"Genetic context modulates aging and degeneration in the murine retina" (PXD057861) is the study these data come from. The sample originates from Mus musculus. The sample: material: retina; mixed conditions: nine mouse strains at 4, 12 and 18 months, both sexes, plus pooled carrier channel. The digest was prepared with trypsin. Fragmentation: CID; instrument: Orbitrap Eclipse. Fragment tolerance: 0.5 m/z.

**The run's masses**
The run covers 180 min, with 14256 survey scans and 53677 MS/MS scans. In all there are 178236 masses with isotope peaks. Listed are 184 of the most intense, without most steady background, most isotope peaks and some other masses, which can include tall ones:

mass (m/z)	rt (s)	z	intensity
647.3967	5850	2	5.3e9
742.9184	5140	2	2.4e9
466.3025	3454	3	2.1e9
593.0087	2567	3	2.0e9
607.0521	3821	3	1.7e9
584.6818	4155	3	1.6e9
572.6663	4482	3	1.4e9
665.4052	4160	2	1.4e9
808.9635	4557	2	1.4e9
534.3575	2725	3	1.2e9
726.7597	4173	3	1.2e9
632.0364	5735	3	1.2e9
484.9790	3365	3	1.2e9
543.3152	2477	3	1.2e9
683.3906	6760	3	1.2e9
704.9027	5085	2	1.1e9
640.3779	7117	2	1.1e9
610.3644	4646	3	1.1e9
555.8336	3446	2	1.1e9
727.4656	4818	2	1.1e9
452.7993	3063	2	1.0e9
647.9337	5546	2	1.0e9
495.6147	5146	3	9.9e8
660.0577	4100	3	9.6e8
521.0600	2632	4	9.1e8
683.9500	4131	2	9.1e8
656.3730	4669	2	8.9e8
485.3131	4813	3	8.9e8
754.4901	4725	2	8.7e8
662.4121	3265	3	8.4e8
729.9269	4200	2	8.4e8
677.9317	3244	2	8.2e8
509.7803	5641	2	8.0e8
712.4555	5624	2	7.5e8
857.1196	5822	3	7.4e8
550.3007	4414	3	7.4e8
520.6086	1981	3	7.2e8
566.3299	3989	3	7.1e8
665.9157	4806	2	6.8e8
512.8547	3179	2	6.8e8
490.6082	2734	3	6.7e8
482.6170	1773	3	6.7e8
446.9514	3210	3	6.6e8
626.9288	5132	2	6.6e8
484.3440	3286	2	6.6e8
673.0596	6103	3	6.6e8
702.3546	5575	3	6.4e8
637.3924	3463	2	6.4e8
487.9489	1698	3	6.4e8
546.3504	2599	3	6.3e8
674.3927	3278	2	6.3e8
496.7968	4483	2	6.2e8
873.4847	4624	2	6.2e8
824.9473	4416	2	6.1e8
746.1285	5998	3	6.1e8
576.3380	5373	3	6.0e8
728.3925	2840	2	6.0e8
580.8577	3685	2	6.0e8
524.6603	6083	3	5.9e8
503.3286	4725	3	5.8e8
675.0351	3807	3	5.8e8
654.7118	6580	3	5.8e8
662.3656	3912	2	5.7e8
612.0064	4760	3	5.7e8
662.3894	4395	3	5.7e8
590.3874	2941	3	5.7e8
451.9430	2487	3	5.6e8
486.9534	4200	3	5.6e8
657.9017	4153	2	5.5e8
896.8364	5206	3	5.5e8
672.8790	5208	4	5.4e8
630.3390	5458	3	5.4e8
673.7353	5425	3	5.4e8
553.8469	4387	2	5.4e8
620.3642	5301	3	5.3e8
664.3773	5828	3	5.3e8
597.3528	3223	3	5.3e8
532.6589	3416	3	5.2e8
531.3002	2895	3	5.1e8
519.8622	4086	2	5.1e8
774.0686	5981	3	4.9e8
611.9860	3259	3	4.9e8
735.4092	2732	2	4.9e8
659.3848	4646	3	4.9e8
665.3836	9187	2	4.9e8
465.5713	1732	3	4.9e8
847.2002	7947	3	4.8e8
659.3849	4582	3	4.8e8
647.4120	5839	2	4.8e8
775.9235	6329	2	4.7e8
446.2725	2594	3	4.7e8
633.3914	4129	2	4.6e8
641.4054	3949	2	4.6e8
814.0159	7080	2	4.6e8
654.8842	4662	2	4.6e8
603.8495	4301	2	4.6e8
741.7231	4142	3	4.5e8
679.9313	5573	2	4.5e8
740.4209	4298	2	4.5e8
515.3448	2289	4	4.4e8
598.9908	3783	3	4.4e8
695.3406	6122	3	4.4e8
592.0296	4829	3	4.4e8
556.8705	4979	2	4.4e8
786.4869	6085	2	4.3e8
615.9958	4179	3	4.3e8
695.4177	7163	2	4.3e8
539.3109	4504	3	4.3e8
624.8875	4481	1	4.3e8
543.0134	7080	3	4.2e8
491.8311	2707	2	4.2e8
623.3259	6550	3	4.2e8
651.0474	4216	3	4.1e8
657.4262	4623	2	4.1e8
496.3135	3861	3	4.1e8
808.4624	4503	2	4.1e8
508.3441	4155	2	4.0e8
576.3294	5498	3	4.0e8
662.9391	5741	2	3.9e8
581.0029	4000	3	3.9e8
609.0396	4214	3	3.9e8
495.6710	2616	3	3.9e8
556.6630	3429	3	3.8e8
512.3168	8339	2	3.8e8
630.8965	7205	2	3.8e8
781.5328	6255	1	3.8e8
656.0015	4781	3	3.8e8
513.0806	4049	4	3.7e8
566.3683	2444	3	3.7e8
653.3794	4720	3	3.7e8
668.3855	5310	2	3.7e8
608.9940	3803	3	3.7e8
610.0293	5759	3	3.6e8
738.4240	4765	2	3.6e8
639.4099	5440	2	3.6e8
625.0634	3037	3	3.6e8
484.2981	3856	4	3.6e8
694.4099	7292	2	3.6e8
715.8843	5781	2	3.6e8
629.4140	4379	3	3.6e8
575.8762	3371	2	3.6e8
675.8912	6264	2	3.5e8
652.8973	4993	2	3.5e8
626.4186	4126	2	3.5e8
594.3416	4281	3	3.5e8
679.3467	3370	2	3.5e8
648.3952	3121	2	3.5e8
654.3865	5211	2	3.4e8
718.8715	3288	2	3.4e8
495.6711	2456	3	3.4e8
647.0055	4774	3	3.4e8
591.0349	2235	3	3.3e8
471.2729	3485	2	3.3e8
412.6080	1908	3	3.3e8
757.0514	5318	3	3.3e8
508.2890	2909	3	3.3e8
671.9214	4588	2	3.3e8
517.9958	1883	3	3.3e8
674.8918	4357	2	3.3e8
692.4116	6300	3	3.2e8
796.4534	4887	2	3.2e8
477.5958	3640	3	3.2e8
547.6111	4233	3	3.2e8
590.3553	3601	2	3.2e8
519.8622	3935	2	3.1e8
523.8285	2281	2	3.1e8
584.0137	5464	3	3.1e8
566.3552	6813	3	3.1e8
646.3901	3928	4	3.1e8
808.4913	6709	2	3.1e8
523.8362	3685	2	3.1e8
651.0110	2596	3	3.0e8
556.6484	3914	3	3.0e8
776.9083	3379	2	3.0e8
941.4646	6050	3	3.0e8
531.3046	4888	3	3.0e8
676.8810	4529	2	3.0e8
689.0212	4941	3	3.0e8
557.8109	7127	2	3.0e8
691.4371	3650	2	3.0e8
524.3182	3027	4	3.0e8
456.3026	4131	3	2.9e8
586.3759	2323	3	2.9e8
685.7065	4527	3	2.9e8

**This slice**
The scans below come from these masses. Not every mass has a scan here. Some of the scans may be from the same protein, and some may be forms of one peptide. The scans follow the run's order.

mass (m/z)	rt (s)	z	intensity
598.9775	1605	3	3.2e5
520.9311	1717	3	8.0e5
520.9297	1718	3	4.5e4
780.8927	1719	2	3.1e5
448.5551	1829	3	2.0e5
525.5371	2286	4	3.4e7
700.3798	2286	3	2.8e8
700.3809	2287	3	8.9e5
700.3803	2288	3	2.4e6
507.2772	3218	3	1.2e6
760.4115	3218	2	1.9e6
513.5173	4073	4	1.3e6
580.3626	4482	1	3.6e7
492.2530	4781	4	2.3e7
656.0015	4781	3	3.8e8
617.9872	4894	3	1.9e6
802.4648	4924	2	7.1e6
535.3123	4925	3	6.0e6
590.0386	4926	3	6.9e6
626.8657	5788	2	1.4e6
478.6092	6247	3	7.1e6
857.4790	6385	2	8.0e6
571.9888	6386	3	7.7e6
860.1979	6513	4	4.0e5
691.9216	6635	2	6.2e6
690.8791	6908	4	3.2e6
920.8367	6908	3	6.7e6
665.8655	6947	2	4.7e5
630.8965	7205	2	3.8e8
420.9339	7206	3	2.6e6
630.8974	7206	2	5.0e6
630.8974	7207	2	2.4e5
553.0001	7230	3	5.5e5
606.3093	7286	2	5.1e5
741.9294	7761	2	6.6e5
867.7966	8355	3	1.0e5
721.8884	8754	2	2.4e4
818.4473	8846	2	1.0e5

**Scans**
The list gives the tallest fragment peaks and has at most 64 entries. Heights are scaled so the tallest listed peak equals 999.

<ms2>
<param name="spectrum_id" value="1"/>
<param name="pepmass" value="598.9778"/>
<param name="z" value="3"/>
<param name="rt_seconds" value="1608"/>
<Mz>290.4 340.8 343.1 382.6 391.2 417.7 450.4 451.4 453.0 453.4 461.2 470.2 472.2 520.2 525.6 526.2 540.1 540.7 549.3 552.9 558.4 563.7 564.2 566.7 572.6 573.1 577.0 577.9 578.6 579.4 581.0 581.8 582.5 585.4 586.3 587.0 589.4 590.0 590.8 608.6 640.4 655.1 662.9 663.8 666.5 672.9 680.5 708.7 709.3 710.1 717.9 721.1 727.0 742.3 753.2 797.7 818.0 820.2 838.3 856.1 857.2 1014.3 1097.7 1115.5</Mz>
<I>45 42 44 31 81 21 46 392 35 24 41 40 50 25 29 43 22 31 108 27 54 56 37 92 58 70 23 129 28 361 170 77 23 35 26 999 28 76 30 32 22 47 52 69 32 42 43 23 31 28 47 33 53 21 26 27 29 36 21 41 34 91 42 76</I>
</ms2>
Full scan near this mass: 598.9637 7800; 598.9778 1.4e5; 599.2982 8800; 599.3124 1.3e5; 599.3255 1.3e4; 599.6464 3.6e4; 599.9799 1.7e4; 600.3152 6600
Sequence: EAAAQQQESATTQK[TMTpro] (almost certain, 99%)
Ions assigned:
| m/z | ion |
|---|---|
| 451.4 | y1 |
| 579.4 | y2 |
| 680.5 | y3 |
| 391.2 | y4(2+) |
| 662.9 | y9(2+) |
| 343.1 | b4 |
| 1014.3 | b10 |
| 1115.5 | b11 |
| 549.3 | b11-18(2+) |

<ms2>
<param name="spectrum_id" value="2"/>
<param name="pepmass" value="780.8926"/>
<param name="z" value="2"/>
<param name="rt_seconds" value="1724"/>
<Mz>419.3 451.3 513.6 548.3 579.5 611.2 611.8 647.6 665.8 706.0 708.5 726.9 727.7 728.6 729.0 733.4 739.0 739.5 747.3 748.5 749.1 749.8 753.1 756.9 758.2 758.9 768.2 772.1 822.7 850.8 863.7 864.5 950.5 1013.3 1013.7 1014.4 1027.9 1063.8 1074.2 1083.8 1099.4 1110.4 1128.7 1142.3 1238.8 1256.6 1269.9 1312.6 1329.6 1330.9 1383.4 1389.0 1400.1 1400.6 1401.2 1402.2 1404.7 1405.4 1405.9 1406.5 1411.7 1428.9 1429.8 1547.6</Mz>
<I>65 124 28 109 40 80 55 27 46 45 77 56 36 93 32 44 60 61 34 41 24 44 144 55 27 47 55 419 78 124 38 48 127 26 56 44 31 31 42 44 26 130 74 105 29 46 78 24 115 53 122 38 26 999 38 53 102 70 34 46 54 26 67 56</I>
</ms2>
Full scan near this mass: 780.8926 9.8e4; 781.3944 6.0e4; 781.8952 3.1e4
Sequence: [TMTpro]-NEC[Carbamidomethyl]NQC[Carbamidomethyl]K[TMTpro] (almost certain, 99%)
Ions assigned:
| m/z | ion |
|---|---|
| 451.3 | y1 |
| 611.2 | y2 |
| 739.5 | y3 |
| 1142.3 | y6 |
| 419.3 | b1 |
| 548.3 | b2 |
| 708.5 | b3 |
| 950.5 | b5 |
| 1110.4 | b6 |
| 772.1 | precursor-18(2+) |

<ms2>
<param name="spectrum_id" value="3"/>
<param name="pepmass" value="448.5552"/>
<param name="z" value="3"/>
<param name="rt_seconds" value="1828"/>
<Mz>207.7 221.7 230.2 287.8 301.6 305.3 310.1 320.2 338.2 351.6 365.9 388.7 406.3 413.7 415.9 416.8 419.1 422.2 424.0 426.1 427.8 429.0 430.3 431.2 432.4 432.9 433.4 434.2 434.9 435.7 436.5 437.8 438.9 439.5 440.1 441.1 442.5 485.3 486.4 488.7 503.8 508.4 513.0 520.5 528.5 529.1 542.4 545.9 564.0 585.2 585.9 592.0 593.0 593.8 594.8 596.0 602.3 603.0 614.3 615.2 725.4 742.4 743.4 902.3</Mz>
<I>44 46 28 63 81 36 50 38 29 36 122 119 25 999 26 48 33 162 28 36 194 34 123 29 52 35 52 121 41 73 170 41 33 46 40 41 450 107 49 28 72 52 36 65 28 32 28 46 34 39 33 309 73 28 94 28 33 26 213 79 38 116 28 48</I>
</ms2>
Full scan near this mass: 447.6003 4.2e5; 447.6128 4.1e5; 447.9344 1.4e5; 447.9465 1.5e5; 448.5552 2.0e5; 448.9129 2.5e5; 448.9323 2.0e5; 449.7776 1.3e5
Sequence: [TMTpro]-HC[Carbamidomethyl]QEFYR (almost certain, 99%)
Ions assigned:
| m/z | ion |
|---|---|
| 338.2 | y2 |
| 485.3 | y3 |
| 614.3 | y4 |
| 742.4 | y5 |
| 902.3 | y6 |
| 602.3 | b2 |
| 301.6 | b2(2+) |
| 365.9 | b3(2+) |
| 430.3 | b4(2+) |
| 615.2 | y4+i |
| 743.4 | y5+i |

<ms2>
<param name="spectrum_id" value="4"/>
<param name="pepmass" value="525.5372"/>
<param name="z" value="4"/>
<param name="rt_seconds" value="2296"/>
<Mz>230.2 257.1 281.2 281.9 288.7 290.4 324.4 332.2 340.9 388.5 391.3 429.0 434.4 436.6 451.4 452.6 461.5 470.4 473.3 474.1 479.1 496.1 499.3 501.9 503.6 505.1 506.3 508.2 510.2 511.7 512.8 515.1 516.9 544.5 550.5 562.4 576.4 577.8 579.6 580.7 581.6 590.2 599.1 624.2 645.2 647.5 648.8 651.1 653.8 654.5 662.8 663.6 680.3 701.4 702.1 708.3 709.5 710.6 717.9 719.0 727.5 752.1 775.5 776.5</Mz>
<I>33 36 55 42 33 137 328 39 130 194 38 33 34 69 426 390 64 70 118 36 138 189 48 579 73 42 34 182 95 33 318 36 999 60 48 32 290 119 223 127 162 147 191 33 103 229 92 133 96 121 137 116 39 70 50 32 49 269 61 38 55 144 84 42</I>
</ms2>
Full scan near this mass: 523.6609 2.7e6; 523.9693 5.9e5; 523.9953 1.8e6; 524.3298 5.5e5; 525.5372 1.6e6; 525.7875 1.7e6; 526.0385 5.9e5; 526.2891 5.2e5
Relative to scan 1, the neutral mass is about 304.21 Da heavier. Recurring here: scan 1's y1, y2 and y9(2+). Moved by the same mass: that scan's b4 to 647.5.
Sequence: [TMTpro]-EAAAQQQESATTQK[TMTpro] (almost certain, 99%)
Ions assigned:
| m/z | ion |
|---|---|
| 451.4 | y1 |
| 579.6 | y2 |
| 290.4 | y2(2+) |
| 340.9 | y3(2+) |
| 599.1 | y8(2+) |
| 662.8 | y9(2+) |
| 576.4 | b3 |
| 647.5 | b4 |
| 324.4 | b4(2+) |
| 775.5 | b5 |
| 710.6 | b11(2+) |
| 651.1 | b10-18(2+) |
| 752.1 | b12-18(2+) |
| 776.5 | b5+i |

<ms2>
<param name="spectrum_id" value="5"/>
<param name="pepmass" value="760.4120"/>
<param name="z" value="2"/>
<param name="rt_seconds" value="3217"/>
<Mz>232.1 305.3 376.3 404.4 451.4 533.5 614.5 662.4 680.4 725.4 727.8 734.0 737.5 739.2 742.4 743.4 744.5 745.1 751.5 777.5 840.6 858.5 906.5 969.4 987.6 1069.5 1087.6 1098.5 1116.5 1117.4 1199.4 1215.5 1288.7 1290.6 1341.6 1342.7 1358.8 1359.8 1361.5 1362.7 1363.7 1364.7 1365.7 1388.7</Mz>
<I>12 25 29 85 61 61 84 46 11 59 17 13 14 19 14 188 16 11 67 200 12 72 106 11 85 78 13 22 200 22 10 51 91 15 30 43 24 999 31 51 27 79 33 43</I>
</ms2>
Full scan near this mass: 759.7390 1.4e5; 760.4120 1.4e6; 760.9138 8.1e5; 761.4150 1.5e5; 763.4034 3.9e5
Sequence: [TMTpro]-VEEDEYK[TMTpro] (almost certain, 99%)
Ions assigned:
| m/z | ion |
|---|---|
| 451.4 | y1 |
| 614.5 | y2 |
| 743.4 | y3 |
| 858.5 | y4 |
| 987.6 | y5 |
| 1116.5 | y6 |
| 404.4 | b1 |
| 533.5 | b2 |
| 662.4 | b3 |
| 777.5 | b4 |
| 906.5 | b5 |
| 1069.5 | b6 |
| 725.4 | y3-18 |
| 1098.5 | y6-18 |
| 376.3 | a1 |
| 751.5 | precursor-18(2+) |
| 744.5 | y3+i |
| 1117.4 | y6+i |

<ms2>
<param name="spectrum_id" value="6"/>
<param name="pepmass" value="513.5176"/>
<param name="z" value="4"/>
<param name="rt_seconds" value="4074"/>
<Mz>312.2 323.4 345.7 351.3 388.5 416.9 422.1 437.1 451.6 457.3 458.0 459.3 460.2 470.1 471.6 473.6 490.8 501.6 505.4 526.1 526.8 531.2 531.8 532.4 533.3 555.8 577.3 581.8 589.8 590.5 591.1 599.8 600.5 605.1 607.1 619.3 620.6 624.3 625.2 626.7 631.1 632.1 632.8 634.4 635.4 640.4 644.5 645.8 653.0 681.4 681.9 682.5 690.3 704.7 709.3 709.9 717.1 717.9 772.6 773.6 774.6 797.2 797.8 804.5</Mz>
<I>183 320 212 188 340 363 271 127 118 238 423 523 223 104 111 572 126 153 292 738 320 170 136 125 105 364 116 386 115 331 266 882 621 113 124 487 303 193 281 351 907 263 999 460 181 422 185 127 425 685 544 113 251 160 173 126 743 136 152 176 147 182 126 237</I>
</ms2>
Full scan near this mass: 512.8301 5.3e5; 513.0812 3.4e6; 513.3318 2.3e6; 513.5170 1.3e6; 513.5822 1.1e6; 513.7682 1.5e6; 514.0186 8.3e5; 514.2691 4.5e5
Sequence: [TMTpro]-SLELGHSGLYAC[Carbamidomethyl]FHR (almost certain, 99%)
Ions assigned:
| m/z | ion |
|---|---|
| 312.2 | y2 |
| 459.3 | y3 |
| 619.3 | y4 |
| 690.3 | y5 |
| 555.8 | y9(2+) |
| 624.3 | y10(2+) |
| 416.9 | y10(3+) |
| 653.0 | y11(2+) |
| 709.3 | y12(2+) |
| 505.4 | b2 |
| 634.4 | b3 |
| 804.5 | b5 |
| 471.6 | b6(2+) |
| 599.8 | b9(2+) |
| 681.4 | b10(2+) |
| 717.1 | b11(2+) |
| 797.2 | b12(2+) |
| 460.2 | y3+i |
| 635.4 | b3+i |

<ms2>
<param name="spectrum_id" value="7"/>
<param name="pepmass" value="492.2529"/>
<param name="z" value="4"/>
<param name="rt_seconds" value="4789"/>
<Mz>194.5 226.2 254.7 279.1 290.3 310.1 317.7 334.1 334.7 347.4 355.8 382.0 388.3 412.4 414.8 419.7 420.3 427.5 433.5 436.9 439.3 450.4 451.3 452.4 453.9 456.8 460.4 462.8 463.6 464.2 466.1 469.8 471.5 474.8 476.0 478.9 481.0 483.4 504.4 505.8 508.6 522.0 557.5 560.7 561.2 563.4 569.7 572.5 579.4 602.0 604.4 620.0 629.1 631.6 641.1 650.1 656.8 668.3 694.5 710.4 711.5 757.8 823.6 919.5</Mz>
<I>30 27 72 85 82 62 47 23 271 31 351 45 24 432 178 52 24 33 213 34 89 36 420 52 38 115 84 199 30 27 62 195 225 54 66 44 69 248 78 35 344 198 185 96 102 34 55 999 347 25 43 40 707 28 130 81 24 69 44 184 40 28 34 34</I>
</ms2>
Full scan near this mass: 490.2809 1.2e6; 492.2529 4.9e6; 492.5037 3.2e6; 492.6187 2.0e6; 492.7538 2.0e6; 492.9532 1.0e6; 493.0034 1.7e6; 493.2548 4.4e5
Sequence: [TMTpro]-NC[Carbamidomethyl]MLTTLC[Carbamidomethyl]C[Carbamidomethyl]GK[TMTpro] (almost certain, 99%)
Ions assigned:
| m/z | ion |
|---|---|
| 451.3 | y1 |
| 508.6 | y2 |
| 334.7 | y3(2+) |
| 414.8 | y4(2+) |
| 471.5 | y5(2+) |
| 522.0 | y6(2+) |
| 572.5 | y7(2+) |
| 629.1 | y8(2+) |
| 694.5 | y9(2+) |
| 579.4 | b2 |
| 290.3 | b2(2+) |
| 710.4 | b3 |
| 355.8 | b3(2+) |
| 823.6 | b4 |
| 412.4 | b4(2+) |
| 462.8 | b5(2+) |
| 650.1 | b8(2+) |
| 433.5 | y1-18 |
| 641.1 | b8-18(2+) |
| 561.2 | b2-18 or b7-18(2+) |
| 452.4 | y1+i |
| 711.5 | b3+i |

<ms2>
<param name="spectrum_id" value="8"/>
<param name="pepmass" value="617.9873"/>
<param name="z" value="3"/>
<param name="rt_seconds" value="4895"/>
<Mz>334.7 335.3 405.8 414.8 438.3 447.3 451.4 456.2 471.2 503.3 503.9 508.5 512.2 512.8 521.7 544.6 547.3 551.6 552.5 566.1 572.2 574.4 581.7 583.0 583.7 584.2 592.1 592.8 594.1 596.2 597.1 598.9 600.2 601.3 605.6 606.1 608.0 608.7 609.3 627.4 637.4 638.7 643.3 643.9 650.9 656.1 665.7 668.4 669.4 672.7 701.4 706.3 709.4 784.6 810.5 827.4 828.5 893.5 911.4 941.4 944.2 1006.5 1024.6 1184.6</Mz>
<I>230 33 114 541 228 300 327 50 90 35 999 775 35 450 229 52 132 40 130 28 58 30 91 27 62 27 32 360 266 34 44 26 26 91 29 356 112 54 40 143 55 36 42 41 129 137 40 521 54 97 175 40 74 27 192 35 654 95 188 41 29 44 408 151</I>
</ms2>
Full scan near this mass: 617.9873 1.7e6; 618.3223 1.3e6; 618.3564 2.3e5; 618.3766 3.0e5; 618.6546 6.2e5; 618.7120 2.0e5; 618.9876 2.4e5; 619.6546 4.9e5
Relative to scan 7, this peptide measures about 114.04 Da lighter. Shared peaks include scan 7's y1, y2, y3(2+), y4(2+), y5(2+), y6(2+) and y7(2+). Shifted by that mass, divided by the ion's charge: scan 7's b4 to 709.4 (b3 here), b8(2+) to 592.8 (b7(2+) here).
Sequence: [TMTpro]-C[Carbamidomethyl]MLTTLC[Carbamidomethyl]C[Carbamidomethyl]GK[TMTpro] (almost certain, 99%)
Ions assigned:
| m/z | ion |
|---|---|
| 451.4 | y1 |
| 508.5 | y2 |
| 668.4 | y3 |
| 334.7 | y3(2+) |
| 828.5 | y4 |
| 414.8 | y4(2+) |
| 471.2 | y5(2+) |
| 521.7 | y6(2+) |
| 572.2 | y7(2+) |
| 709.4 | b3 |
| 810.5 | b4 |
| 911.4 | b5 |
| 1024.6 | b6 |
| 512.8 | b6(2+) |
| 1184.6 | b7 |
| 592.8 | b7(2+) |
| 672.7 | b8(2+) |
| 701.4 | b9(2+) |
| 893.5 | b5-18 |
| 447.3 | b5-18(2+) |
| 503.9 | b6-18(2+) |
| 405.8 | b4(2+) or y4-18(2+) |
| 669.4 | y3+i |

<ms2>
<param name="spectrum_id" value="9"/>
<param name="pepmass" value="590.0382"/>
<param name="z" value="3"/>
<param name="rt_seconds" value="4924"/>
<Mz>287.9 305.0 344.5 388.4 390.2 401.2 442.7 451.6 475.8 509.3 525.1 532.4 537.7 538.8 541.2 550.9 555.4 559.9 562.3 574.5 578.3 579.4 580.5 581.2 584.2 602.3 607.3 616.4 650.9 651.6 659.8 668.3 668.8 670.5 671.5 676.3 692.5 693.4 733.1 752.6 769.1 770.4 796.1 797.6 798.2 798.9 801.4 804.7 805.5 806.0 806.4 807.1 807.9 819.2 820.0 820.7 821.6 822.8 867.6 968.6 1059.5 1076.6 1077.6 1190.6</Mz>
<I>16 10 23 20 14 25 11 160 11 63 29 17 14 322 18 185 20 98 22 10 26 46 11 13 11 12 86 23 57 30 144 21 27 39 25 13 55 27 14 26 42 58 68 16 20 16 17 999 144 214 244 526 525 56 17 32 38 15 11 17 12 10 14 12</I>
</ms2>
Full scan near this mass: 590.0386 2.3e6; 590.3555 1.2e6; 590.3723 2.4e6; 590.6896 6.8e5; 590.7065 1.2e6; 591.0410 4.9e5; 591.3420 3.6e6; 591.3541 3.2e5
Sequence: [TMTpro]-IRLPYELQK[TMTpro] (almost certain, 99%)
Ions assigned:
| m/z | ion |
|---|---|
| 451.6 | y1 |
| 579.4 | y2 |
| 692.5 | y3 |
| 821.6 | y4 |
| 344.5 | b3(2+) |
| 538.8 | b6(2+) |
| 659.8 | b8(2+) |
| 562.3 | y2-17 |
| 670.5 | b3-17 |
| 580.5 | y2+i |
| 693.4 | y3+i |
| 822.8 | y4+i |

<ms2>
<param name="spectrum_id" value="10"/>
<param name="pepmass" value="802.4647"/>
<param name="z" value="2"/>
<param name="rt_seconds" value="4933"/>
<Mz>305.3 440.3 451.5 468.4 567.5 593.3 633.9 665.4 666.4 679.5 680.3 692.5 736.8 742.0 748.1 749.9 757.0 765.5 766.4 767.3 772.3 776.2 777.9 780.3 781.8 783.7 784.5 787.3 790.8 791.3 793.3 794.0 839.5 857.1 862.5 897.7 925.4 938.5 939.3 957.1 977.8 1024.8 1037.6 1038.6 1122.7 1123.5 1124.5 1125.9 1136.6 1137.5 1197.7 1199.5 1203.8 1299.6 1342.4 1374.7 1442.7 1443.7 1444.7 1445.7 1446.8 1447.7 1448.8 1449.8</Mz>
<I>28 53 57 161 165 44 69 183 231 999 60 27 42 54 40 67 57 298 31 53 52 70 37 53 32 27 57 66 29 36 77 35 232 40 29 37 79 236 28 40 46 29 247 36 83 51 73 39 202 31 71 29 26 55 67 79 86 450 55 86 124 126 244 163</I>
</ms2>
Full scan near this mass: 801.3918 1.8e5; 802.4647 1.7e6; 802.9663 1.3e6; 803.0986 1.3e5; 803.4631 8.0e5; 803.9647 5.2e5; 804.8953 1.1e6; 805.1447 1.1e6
Sequence: [TMTpro]-YVVVC[Carbamidomethyl]K[TMTpro]PM (highly likely, 95%)
Ions assigned:
| m/z | ion |
|---|---|
| 679.5 | y3 |
| 839.5 | y4 |
| 938.5 | y5 |
| 1037.6 | y6 |
| 1136.6 | y7 |
| 468.4 | b1 |
| 567.5 | b2 |
| 666.4 | b3 |
| 765.5 | b4 |
| 925.4 | b5 |
| 440.3 | a1 |
| 766.4 | b4+i |
| 939.3 | y5+i |
| 1038.6 | y6+i |
| 1137.5 | y7+i |

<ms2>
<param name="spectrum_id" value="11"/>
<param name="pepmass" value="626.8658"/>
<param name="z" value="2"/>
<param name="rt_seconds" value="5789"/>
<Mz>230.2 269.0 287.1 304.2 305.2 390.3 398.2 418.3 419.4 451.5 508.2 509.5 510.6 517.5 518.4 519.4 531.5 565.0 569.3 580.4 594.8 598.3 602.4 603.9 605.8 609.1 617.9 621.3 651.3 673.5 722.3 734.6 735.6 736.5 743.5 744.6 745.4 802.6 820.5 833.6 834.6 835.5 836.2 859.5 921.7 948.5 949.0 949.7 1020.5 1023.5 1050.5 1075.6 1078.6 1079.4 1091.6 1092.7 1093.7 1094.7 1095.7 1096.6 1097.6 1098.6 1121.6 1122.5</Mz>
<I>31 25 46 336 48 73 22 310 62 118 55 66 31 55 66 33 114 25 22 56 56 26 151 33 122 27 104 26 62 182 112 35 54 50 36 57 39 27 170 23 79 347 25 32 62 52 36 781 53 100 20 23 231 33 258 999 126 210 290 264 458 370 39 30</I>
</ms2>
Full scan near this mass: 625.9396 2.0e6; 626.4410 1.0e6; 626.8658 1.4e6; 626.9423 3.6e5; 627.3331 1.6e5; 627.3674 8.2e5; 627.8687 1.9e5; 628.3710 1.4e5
Sequence: [TMTpro]-LLAAFEER (almost certain, 99%)
Ions assigned:
| m/z | ion |
|---|---|
| 304.2 | y2 |
| 580.4 | y4 |
| 651.3 | y5 |
| 722.3 | y6 |
| 835.5 | y7 |
| 418.3 | b1 |
| 531.5 | b2 |
| 602.4 | b3 |
| 673.5 | b4 |
| 820.5 | b5 |
| 949.7 | b6 |
| 1078.6 | b7 |
| 287.1 | y2-17 |
| 802.6 | b5-18 |
| 390.3 | a1 |
| 617.9 | precursor-18(2+) |
| 419.4 | b1+i |
| 1079.4 | b7+i |

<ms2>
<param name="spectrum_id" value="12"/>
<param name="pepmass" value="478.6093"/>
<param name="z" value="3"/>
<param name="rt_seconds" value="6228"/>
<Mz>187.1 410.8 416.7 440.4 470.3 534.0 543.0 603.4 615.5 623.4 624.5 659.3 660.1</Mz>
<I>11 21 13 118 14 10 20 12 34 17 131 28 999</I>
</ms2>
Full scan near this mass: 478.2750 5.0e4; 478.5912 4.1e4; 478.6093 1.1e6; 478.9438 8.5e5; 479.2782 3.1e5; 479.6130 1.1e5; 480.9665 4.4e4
Sequence: [TMTpro]-IHFPLATYAP (more likely than not, 80%)
Ions assigned:
| m/z | ion |
|---|---|
| 543.0 | b7(2+) |
| 624.5 | b8(2+) |
| 660.1 | b9(2+) |
| 615.5 | b8-18(2+) |
| 440.4 | y8(2+) or b9(3+) |

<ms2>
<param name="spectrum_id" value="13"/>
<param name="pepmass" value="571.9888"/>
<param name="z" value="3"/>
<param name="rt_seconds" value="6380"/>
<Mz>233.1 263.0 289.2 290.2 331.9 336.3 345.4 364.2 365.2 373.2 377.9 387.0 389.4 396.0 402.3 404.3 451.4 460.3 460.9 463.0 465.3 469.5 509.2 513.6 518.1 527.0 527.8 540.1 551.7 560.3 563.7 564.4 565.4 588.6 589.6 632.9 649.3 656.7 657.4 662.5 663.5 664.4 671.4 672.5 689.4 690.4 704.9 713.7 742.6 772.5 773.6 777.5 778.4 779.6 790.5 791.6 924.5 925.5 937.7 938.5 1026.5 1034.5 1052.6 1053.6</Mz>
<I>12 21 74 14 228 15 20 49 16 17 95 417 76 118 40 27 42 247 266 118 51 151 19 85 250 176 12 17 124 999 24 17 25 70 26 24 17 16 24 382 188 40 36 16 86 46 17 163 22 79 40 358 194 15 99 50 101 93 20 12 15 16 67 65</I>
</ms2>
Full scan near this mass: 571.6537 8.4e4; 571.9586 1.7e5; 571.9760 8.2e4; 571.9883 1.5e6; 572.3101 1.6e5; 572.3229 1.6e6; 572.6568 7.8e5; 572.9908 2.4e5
Sequence: [TMTpro]-VLATTFDPYLGGR (almost certain, 99%)
Ions assigned:
| m/z | ion |
|---|---|
| 289.2 | y3 |
| 402.3 | y4 |
| 565.4 | y5 |
| 662.5 | y6 |
| 331.9 | y6(2+) |
| 777.5 | y7 |
| 389.4 | y7(2+) |
| 924.5 | y8 |
| 463.0 | y8(2+) |
| 513.6 | y9(2+) |
| 404.3 | b1 |
| 689.4 | b4 |
| 790.5 | b5 |
| 396.0 | b5(2+) |
| 469.5 | b6(2+) |
| 1052.6 | b7 |
| 527.0 | b7(2+) |
| 713.7 | b10(2+) |
| 671.4 | b4-18 |
| 772.5 | b5-18 |
| 460.3 | b6-18(2+) |
| 518.1 | b7-18(2+) |
| 560.3 | a3 |
| 663.5 | y6+i |
| 672.5 | b4-18+i |
| 690.4 | b4+i |
| 773.6 | b5-18+i |
| 778.4 | y7+i |
| 791.6 | b5+i |

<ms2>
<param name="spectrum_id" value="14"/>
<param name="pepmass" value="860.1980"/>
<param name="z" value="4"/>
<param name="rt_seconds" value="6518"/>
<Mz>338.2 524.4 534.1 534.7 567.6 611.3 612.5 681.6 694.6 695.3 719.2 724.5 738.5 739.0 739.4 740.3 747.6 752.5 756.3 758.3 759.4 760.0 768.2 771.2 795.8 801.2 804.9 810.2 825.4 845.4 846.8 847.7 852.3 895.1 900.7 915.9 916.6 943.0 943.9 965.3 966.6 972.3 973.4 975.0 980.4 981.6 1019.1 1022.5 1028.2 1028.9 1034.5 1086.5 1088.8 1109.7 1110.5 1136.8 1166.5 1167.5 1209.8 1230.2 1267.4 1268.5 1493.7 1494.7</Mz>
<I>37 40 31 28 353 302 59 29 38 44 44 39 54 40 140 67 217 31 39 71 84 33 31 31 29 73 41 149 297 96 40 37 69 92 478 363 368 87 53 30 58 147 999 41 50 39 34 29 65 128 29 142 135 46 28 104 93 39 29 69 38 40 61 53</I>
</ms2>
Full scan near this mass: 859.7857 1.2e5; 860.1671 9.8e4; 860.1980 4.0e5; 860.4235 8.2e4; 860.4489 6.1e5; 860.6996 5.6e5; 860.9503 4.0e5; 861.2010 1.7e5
Sequence: [TMTpro]-GAFNFDK[TMTpro]ETVINPETGEQIQSWYR (almost certain, 99%)
Ions assigned:
| m/z | ion |
|---|---|
| 338.2 | y2 |
| 524.4 | y3 |
| 611.3 | y4 |
| 739.4 | y5 |
| 980.4 | y7 |
| 1109.7 | y8 |
| 1166.5 | y9 |
| 1493.7 | y12 |
| 747.6 | y12(2+) |
| 759.4 | b8(2+) |
| 810.2 | b9(2+) |
| 973.4 | b12(2+) |
| 1086.5 | b14(2+) |
| 1136.8 | b15(2+) |
| 915.9 | y20(3+) or b11(2+) |
| 612.5 | y4+i |
| 740.3 | y5+i |
| 981.6 | y7+i |
| 1167.5 | y9+i |
| 1494.7 | y12+i |

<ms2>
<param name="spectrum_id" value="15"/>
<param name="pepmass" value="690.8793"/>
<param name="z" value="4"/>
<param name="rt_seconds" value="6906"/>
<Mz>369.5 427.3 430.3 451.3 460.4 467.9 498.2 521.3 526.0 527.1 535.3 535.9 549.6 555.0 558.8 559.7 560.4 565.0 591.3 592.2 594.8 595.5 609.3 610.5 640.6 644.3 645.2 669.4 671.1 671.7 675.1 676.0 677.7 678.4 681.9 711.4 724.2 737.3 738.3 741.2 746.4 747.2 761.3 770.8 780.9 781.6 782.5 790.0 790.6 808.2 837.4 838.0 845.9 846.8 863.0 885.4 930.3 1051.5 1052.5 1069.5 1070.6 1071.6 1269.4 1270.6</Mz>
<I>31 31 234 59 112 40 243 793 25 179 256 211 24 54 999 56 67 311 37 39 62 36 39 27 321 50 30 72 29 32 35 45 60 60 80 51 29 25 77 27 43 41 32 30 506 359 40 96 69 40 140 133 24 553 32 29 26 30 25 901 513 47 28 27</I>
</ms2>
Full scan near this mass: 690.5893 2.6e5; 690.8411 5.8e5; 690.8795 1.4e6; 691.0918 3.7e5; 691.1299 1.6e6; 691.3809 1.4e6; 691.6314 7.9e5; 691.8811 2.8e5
Sequence: [TMTpro]-K[TMTpro]PVADC[Carbamidomethyl]VISIPSFFTDAER (almost certain, 99%)
Ions assigned:
| m/z | ion |
|---|---|
| 591.3 | y5 |
| 738.3 | y6 |
| 885.4 | y7 |
| 1069.5 | y9 |
| 535.3 | y9(2+) |
| 640.6 | b6(2+) |
| 790.0 | b9(2+) |
| 846.8 | b10(2+) |
| 780.9 | b9-18(2+) |
| 837.4 | b10-18(2+) |
| 1070.6 | y9+i |

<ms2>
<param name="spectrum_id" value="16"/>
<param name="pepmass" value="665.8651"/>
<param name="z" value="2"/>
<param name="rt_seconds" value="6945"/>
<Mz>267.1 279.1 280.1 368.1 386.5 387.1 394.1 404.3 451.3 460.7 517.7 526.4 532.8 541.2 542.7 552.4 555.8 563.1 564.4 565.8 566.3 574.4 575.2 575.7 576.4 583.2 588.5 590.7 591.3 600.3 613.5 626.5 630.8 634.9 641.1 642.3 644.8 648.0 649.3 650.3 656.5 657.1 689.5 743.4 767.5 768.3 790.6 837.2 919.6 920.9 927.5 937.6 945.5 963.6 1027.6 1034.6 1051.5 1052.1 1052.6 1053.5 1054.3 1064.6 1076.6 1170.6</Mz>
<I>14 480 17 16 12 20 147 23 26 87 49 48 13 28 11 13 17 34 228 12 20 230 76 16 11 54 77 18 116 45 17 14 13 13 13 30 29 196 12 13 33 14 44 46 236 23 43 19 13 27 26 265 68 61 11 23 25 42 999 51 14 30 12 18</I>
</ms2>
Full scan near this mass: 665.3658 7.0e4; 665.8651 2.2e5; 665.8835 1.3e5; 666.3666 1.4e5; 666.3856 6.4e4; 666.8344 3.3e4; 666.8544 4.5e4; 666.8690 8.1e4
Compared with scan 13, the neutral mass is about 383.23 Da lighter. The peaks in common include scan 13's b1, b4, b5 and b7. Shifted by that mass: scan 13's y6 to 279.1 (y2 here), y7 to 394.1 (y3 here), y8 to 541.2 (y4 here).
Sequence: [TMTpro]-VLATTFDPY (almost certain, 99%)
Ions assigned:
| m/z | ion |
|---|---|
| 279.1 | y2 |
| 394.1 | y3 |
| 541.2 | y4 |
| 642.3 | y5 |
| 743.4 | y6 |
| 927.5 | y8 |
| 404.3 | b1 |
| 588.5 | b3 |
| 689.5 | b4 |
| 790.6 | b5 |
| 937.6 | b6 |
| 1052.6 | b7 |
| 1034.6 | b7-18 |
| 1053.5 | b7+i |

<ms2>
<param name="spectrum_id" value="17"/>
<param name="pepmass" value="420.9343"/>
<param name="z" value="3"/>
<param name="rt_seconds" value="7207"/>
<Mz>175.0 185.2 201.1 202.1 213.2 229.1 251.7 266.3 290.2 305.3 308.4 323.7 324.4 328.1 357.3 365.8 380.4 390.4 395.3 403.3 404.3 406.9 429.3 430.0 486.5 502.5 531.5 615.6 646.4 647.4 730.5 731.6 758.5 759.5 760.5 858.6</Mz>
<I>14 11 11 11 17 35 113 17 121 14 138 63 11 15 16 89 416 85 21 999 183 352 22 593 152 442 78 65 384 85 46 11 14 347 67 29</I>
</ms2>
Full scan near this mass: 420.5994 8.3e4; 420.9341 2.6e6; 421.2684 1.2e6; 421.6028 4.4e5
Sequence: [TMTpro]-IIDLVLDR (almost certain, 99%)
Ions assigned:
| m/z | ion |
|---|---|
| 290.2 | y2 |
| 403.3 | y3 |
| 502.5 | y4 |
| 251.7 | y4(2+) |
| 615.6 | y5 |
| 308.4 | y5(2+) |
| 730.5 | y6 |
| 365.8 | y6(2+) |
| 531.5 | b2 |
| 646.4 | b3 |
| 323.7 | b3(2+) |
| 759.5 | b4 |
| 380.4 | b4(2+) |
| 858.6 | b5 |
| 430.0 | b5(2+) |
| 486.5 | b6(2+) |
| 390.4 | a1 |
| 404.3 | y3+i |
| 647.4 | b3+i |
| 731.6 | y6+i |
| 760.5 | b4+i |

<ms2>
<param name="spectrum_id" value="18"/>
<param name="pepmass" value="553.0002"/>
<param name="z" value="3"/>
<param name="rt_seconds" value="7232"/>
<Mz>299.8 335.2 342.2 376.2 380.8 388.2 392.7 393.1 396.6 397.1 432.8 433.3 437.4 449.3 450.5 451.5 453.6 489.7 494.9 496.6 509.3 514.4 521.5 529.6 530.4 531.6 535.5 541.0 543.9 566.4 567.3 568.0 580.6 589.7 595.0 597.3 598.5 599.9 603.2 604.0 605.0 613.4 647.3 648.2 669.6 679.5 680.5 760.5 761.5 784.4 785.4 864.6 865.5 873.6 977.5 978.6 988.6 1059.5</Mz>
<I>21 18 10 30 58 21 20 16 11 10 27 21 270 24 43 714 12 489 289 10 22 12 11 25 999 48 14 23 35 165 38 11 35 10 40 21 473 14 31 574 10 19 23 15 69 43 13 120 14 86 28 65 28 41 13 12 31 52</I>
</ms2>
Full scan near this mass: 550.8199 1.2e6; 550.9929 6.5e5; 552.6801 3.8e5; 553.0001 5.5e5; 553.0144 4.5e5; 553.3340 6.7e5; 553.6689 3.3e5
Sequence: [TMTpro]-AVGDLLDAFK[TMTpro] (almost certain, 99%)
Ions assigned:
| m/z | ion |
|---|---|
| 451.5 | y1 |
| 598.5 | y2 |
| 299.8 | y2(2+) |
| 669.6 | y3 |
| 784.4 | y4 |
| 449.3 | y5(2+) |
| 376.2 | b1 |
| 647.3 | b4 |
| 760.5 | b5 |
| 380.8 | b5(2+) |
| 873.6 | b6 |
| 437.4 | b6(2+) |
| 988.6 | b7 |
| 494.9 | b7(2+) |
| 1059.5 | b8 |
| 530.4 | b8(2+) |
| 604.0 | b9(2+) |
| 433.3 | y1-18 |
| 595.0 | b9-18(2+) |
| 761.5 | b5+i |
| 785.4 | y4+i |

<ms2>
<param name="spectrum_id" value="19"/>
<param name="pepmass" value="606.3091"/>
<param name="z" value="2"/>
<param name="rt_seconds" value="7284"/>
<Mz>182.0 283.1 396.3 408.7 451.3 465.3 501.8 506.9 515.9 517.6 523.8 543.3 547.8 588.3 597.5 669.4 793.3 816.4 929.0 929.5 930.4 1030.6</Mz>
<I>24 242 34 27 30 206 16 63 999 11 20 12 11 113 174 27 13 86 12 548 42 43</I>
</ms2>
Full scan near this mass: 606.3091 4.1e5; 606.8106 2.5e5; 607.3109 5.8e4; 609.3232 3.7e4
Sequence: [TMTpro]-GFC[Carbamidomethyl]FITY (almost certain, 98%)
Ions assigned:
| m/z | ion |
|---|---|
| 182.0 | y1 |
| 283.1 | y2 |
| 396.3 | y3 |
| 543.3 | y4 |
| 669.4 | b3 |
| 816.4 | b4 |
| 929.5 | b5 |
| 1030.6 | b6 |
| 597.5 | precursor-18(2+) |
| 930.4 | b5+i |

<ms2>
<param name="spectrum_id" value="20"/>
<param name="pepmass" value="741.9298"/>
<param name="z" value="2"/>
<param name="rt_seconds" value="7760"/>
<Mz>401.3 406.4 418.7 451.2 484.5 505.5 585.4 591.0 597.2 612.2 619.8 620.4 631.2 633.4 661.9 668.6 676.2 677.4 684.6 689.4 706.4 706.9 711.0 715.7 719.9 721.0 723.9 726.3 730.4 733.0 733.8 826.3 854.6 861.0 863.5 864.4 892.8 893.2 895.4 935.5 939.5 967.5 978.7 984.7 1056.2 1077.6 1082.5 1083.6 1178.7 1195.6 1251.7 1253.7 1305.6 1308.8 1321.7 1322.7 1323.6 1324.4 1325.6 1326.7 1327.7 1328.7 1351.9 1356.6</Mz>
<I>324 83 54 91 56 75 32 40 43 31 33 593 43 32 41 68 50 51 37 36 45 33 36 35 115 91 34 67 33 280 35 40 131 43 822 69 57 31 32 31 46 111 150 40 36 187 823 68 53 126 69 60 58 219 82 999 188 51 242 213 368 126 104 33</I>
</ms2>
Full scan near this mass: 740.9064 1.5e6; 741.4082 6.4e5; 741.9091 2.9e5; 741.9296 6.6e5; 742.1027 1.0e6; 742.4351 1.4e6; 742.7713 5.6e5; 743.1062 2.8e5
Sequence: [TMTpro]-TVDSFLDLLR (almost certain, 99%)
Ions assigned:
| m/z | ion |
|---|---|
| 401.3 | y3 |
| 863.5 | y7 |
| 978.7 | y8 |
| 1077.6 | y9 |
| 406.4 | b1 |
| 505.5 | b2 |
| 620.4 | b3 |
| 854.6 | b5 |
| 967.5 | b6 |
| 1082.5 | b7 |
| 1195.6 | b8 |
| 1308.8 | b9 |
| 689.4 | b4-18 |
| 939.5 | a6 |
| 733.0 | precursor-18(2+) |
| 864.4 | y7+i |
| 1083.6 | b7+i |

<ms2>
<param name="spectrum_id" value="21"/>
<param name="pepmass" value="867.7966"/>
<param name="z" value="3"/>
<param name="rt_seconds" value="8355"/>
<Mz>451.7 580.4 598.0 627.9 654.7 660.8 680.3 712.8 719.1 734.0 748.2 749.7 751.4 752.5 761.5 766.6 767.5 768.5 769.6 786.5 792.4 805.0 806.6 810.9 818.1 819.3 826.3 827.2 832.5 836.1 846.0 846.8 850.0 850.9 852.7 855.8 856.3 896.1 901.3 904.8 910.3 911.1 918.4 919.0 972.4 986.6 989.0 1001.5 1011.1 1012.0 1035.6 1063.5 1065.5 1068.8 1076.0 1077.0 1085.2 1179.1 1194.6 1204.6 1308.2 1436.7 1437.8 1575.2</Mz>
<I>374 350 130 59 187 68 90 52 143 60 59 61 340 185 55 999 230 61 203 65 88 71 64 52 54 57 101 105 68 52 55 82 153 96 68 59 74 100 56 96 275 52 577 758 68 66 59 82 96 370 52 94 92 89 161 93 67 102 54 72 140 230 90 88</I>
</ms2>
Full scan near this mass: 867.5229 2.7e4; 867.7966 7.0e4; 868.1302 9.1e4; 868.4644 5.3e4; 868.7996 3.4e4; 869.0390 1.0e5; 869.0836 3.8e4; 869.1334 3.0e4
Sequence: [TMTpro]-FVEAPSQMLENWVWEK[TMTpro] (almost certain, 99%)
Ions assigned:
| m/z | ion |
|---|---|
| 451.7 | y1 |
| 580.4 | y2 |
| 766.6 | y3 |
| 680.3 | b3 |
| 751.4 | b4 |
| 1063.5 | b7 |
| 1194.6 | b8 |
| 598.0 | b8(2+) |
| 654.7 | b9(2+) |
| 1436.7 | b10 |
| 719.1 | b10(2+) |
| 918.4 | b13(2+) |
| 1012.0 | b14(2+) |
| 1035.6 | a7 |
| 1076.0 | y15(2+) or b15(2+) |
| 752.5 | b4+i |
| 767.5 | y3+i |
| 1437.8 | b10+i |

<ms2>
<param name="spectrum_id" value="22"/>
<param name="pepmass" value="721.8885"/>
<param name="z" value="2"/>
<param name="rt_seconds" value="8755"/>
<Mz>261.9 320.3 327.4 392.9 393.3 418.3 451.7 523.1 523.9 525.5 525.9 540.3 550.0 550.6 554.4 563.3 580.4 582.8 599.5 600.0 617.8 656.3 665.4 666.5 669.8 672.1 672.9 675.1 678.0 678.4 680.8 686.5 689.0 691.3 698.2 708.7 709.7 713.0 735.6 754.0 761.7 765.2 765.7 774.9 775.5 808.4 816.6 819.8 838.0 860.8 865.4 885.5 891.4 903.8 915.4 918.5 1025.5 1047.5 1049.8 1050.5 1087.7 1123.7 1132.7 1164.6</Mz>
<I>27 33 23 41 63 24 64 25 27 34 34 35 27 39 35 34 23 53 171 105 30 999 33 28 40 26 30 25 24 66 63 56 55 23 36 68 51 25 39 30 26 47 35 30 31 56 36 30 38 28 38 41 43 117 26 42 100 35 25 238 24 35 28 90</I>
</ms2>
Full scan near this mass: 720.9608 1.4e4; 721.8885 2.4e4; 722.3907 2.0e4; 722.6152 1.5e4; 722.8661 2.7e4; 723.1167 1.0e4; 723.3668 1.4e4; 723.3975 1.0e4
Sequence: [TMTpro]-IMEGPAFNFL (almost certain, 99%)
Ions assigned:
| m/z | ion |
|---|---|
| 393.3 | y3 |
| 540.3 | y4 |
| 1025.5 | y9 |
| 418.3 | b1 |
| 678.4 | b3 |
| 735.6 | b4 |
| 903.8 | b6 |
| 1050.5 | b7 |
| 1164.6 | b8 |
| 885.5 | b6-18 |

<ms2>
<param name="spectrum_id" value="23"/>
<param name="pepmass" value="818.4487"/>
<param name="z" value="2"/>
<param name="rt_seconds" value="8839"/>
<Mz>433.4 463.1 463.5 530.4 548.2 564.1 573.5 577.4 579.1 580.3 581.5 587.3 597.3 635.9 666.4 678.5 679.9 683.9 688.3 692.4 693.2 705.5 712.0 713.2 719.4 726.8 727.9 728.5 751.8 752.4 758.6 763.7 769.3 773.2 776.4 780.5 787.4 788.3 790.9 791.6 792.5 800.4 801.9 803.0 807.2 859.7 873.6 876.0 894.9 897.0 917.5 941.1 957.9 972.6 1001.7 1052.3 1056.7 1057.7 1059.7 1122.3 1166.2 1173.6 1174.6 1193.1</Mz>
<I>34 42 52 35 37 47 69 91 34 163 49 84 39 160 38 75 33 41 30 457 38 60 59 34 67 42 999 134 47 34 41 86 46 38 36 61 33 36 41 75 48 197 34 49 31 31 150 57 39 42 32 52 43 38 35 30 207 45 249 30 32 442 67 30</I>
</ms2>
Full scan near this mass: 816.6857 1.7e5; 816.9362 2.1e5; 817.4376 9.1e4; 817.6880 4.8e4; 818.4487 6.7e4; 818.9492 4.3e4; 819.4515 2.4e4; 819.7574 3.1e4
Sequence: [TMTpro]-GAFPPVWNPLAY (highly likely, 85%)
Ions assigned:
| m/z | ion |
|---|---|
| 577.4 | y5 |
| 763.7 | y6 |
| 1056.7 | y9 |
| 433.4 | b2 |
| 580.3 | b3 |
| 873.6 | b6 |
| 1059.7 | b7 |
| 1173.6 | b8 |
| 1057.7 | y9+i |
| 1174.6 | b8+i |

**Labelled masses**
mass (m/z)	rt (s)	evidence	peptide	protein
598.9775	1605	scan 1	EAAAQQQESATTQK[TMTpro]	Rho
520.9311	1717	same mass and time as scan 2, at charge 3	[TMTpro]-NEC[Carbamidomethyl]NQC[Carbamidomethyl]K[TMTpro]	Fus
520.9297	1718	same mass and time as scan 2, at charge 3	[TMTpro]-NEC[Carbamidomethyl]NQC[Carbamidomethyl]K[TMTpro]	Fus
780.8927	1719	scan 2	[TMTpro]-NEC[Carbamidomethyl]NQC[Carbamidomethyl]K[TMTpro]	Fus
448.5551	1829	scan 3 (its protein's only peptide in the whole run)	[TMTpro]-HC[Carbamidomethyl]QEFYR	Card19 (rests on one peptide)
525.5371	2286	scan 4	[TMTpro]-EAAAQQQESATTQK[TMTpro]	Rho
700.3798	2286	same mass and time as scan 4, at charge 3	[TMTpro]-EAAAQQQESATTQK[TMTpro]	Rho
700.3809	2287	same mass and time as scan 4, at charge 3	[TMTpro]-EAAAQQQESATTQK[TMTpro]	Rho
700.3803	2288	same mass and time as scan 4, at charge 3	[TMTpro]-EAAAQQQESATTQK[TMTpro]	Rho
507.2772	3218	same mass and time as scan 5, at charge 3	[TMTpro]-VEEDEYK[TMTpro]	Hsp90b1
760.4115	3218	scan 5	[TMTpro]-VEEDEYK[TMTpro]	Hsp90b1
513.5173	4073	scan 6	[TMTpro]-SLELGHSGLYAC[Carbamidomethyl]FHR	Cntfr
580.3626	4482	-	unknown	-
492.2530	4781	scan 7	[TMTpro]-NC[Carbamidomethyl]MLTTLC[Carbamidomethyl]C[Carbamidomethyl]GK[TMTpro]	Rho
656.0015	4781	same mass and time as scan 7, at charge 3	[TMTpro]-NC[Carbamidomethyl]MLTTLC[Carbamidomethyl]C[Carbamidomethyl]GK[TMTpro]	Rho
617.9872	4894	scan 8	[TMTpro]-C[Carbamidomethyl]MLTTLC[Carbamidomethyl]C[Carbamidomethyl]GK[TMTpro]	Rho
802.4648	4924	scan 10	[TMTpro]-YVVVC[Carbamidomethyl]K[TMTpro]PM	Rho
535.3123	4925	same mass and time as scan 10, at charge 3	[TMTpro]-YVVVC[Carbamidomethyl]K[TMTpro]PM	Rho
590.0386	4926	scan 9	[TMTpro]-IRLPYELQK[TMTpro]	Hspa4l
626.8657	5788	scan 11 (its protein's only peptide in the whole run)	[TMTpro]-LLAAFEER	Cbx8 (rests on one peptide)
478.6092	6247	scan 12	[TMTpro]-IHFPLATYAP (uncertain)	Tuba1a (or a close relative), if the peptide is right
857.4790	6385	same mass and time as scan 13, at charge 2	[TMTpro]-VLATTFDPYLGGR	Hspa4l
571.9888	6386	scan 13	[TMTpro]-VLATTFDPYLGGR	Hspa4l
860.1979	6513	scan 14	[TMTpro]-GAFNFDK[TMTpro]ETVINPETGEQIQSWYR	Dpp3
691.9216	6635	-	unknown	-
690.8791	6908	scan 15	[TMTpro]-K[TMTpro]PVADC[Carbamidomethyl]VISIPSFFTDAER	Hspa4l
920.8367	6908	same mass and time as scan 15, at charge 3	[TMTpro]-K[TMTpro]PVADC[Carbamidomethyl]VISIPSFFTDAER	Hspa4l
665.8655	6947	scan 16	[TMTpro]-VLATTFDPY	Hspa4l
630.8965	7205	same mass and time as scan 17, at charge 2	[TMTpro]-IIDLVLDR	Tuba1a (or a close relative)
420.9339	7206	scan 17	[TMTpro]-IIDLVLDR	Tuba1a (or a close relative)
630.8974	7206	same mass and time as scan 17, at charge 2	[TMTpro]-IIDLVLDR	Tuba1a (or a close relative)
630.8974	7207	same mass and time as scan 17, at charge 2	[TMTpro]-IIDLVLDR	Tuba1a (or a close relative)
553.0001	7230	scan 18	[TMTpro]-AVGDLLDAFK[TMTpro]	Eif4g1
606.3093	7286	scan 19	[TMTpro]-GFC[Carbamidomethyl]FITY	Hnrnpdl
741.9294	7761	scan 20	[TMTpro]-TVDSFLDLLR	Slc1a4
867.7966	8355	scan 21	[TMTpro]-FVEAPSQMLENWVWEK[TMTpro]	Thop1
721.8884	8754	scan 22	[TMTpro]-IMEGPAFNFL	Pdhb
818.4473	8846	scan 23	[TMTpro]-GAFPPVWNPLAY	Maoa

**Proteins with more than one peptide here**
- Scans 1, 4, 7, 8 and 10: 4 peptides of Rhodopsin (Rho, P15409). These scans cover residues 136-143, 232-245 and 315-325 of its 348 residues.
- Scans 9, 13, 15 and 16: 4 peptides of Heat shock 70 kDa protein 4L (Hspa4l, P48722). These scans cover residues 85-93, 135-153 and 222-234 of its 838 residues.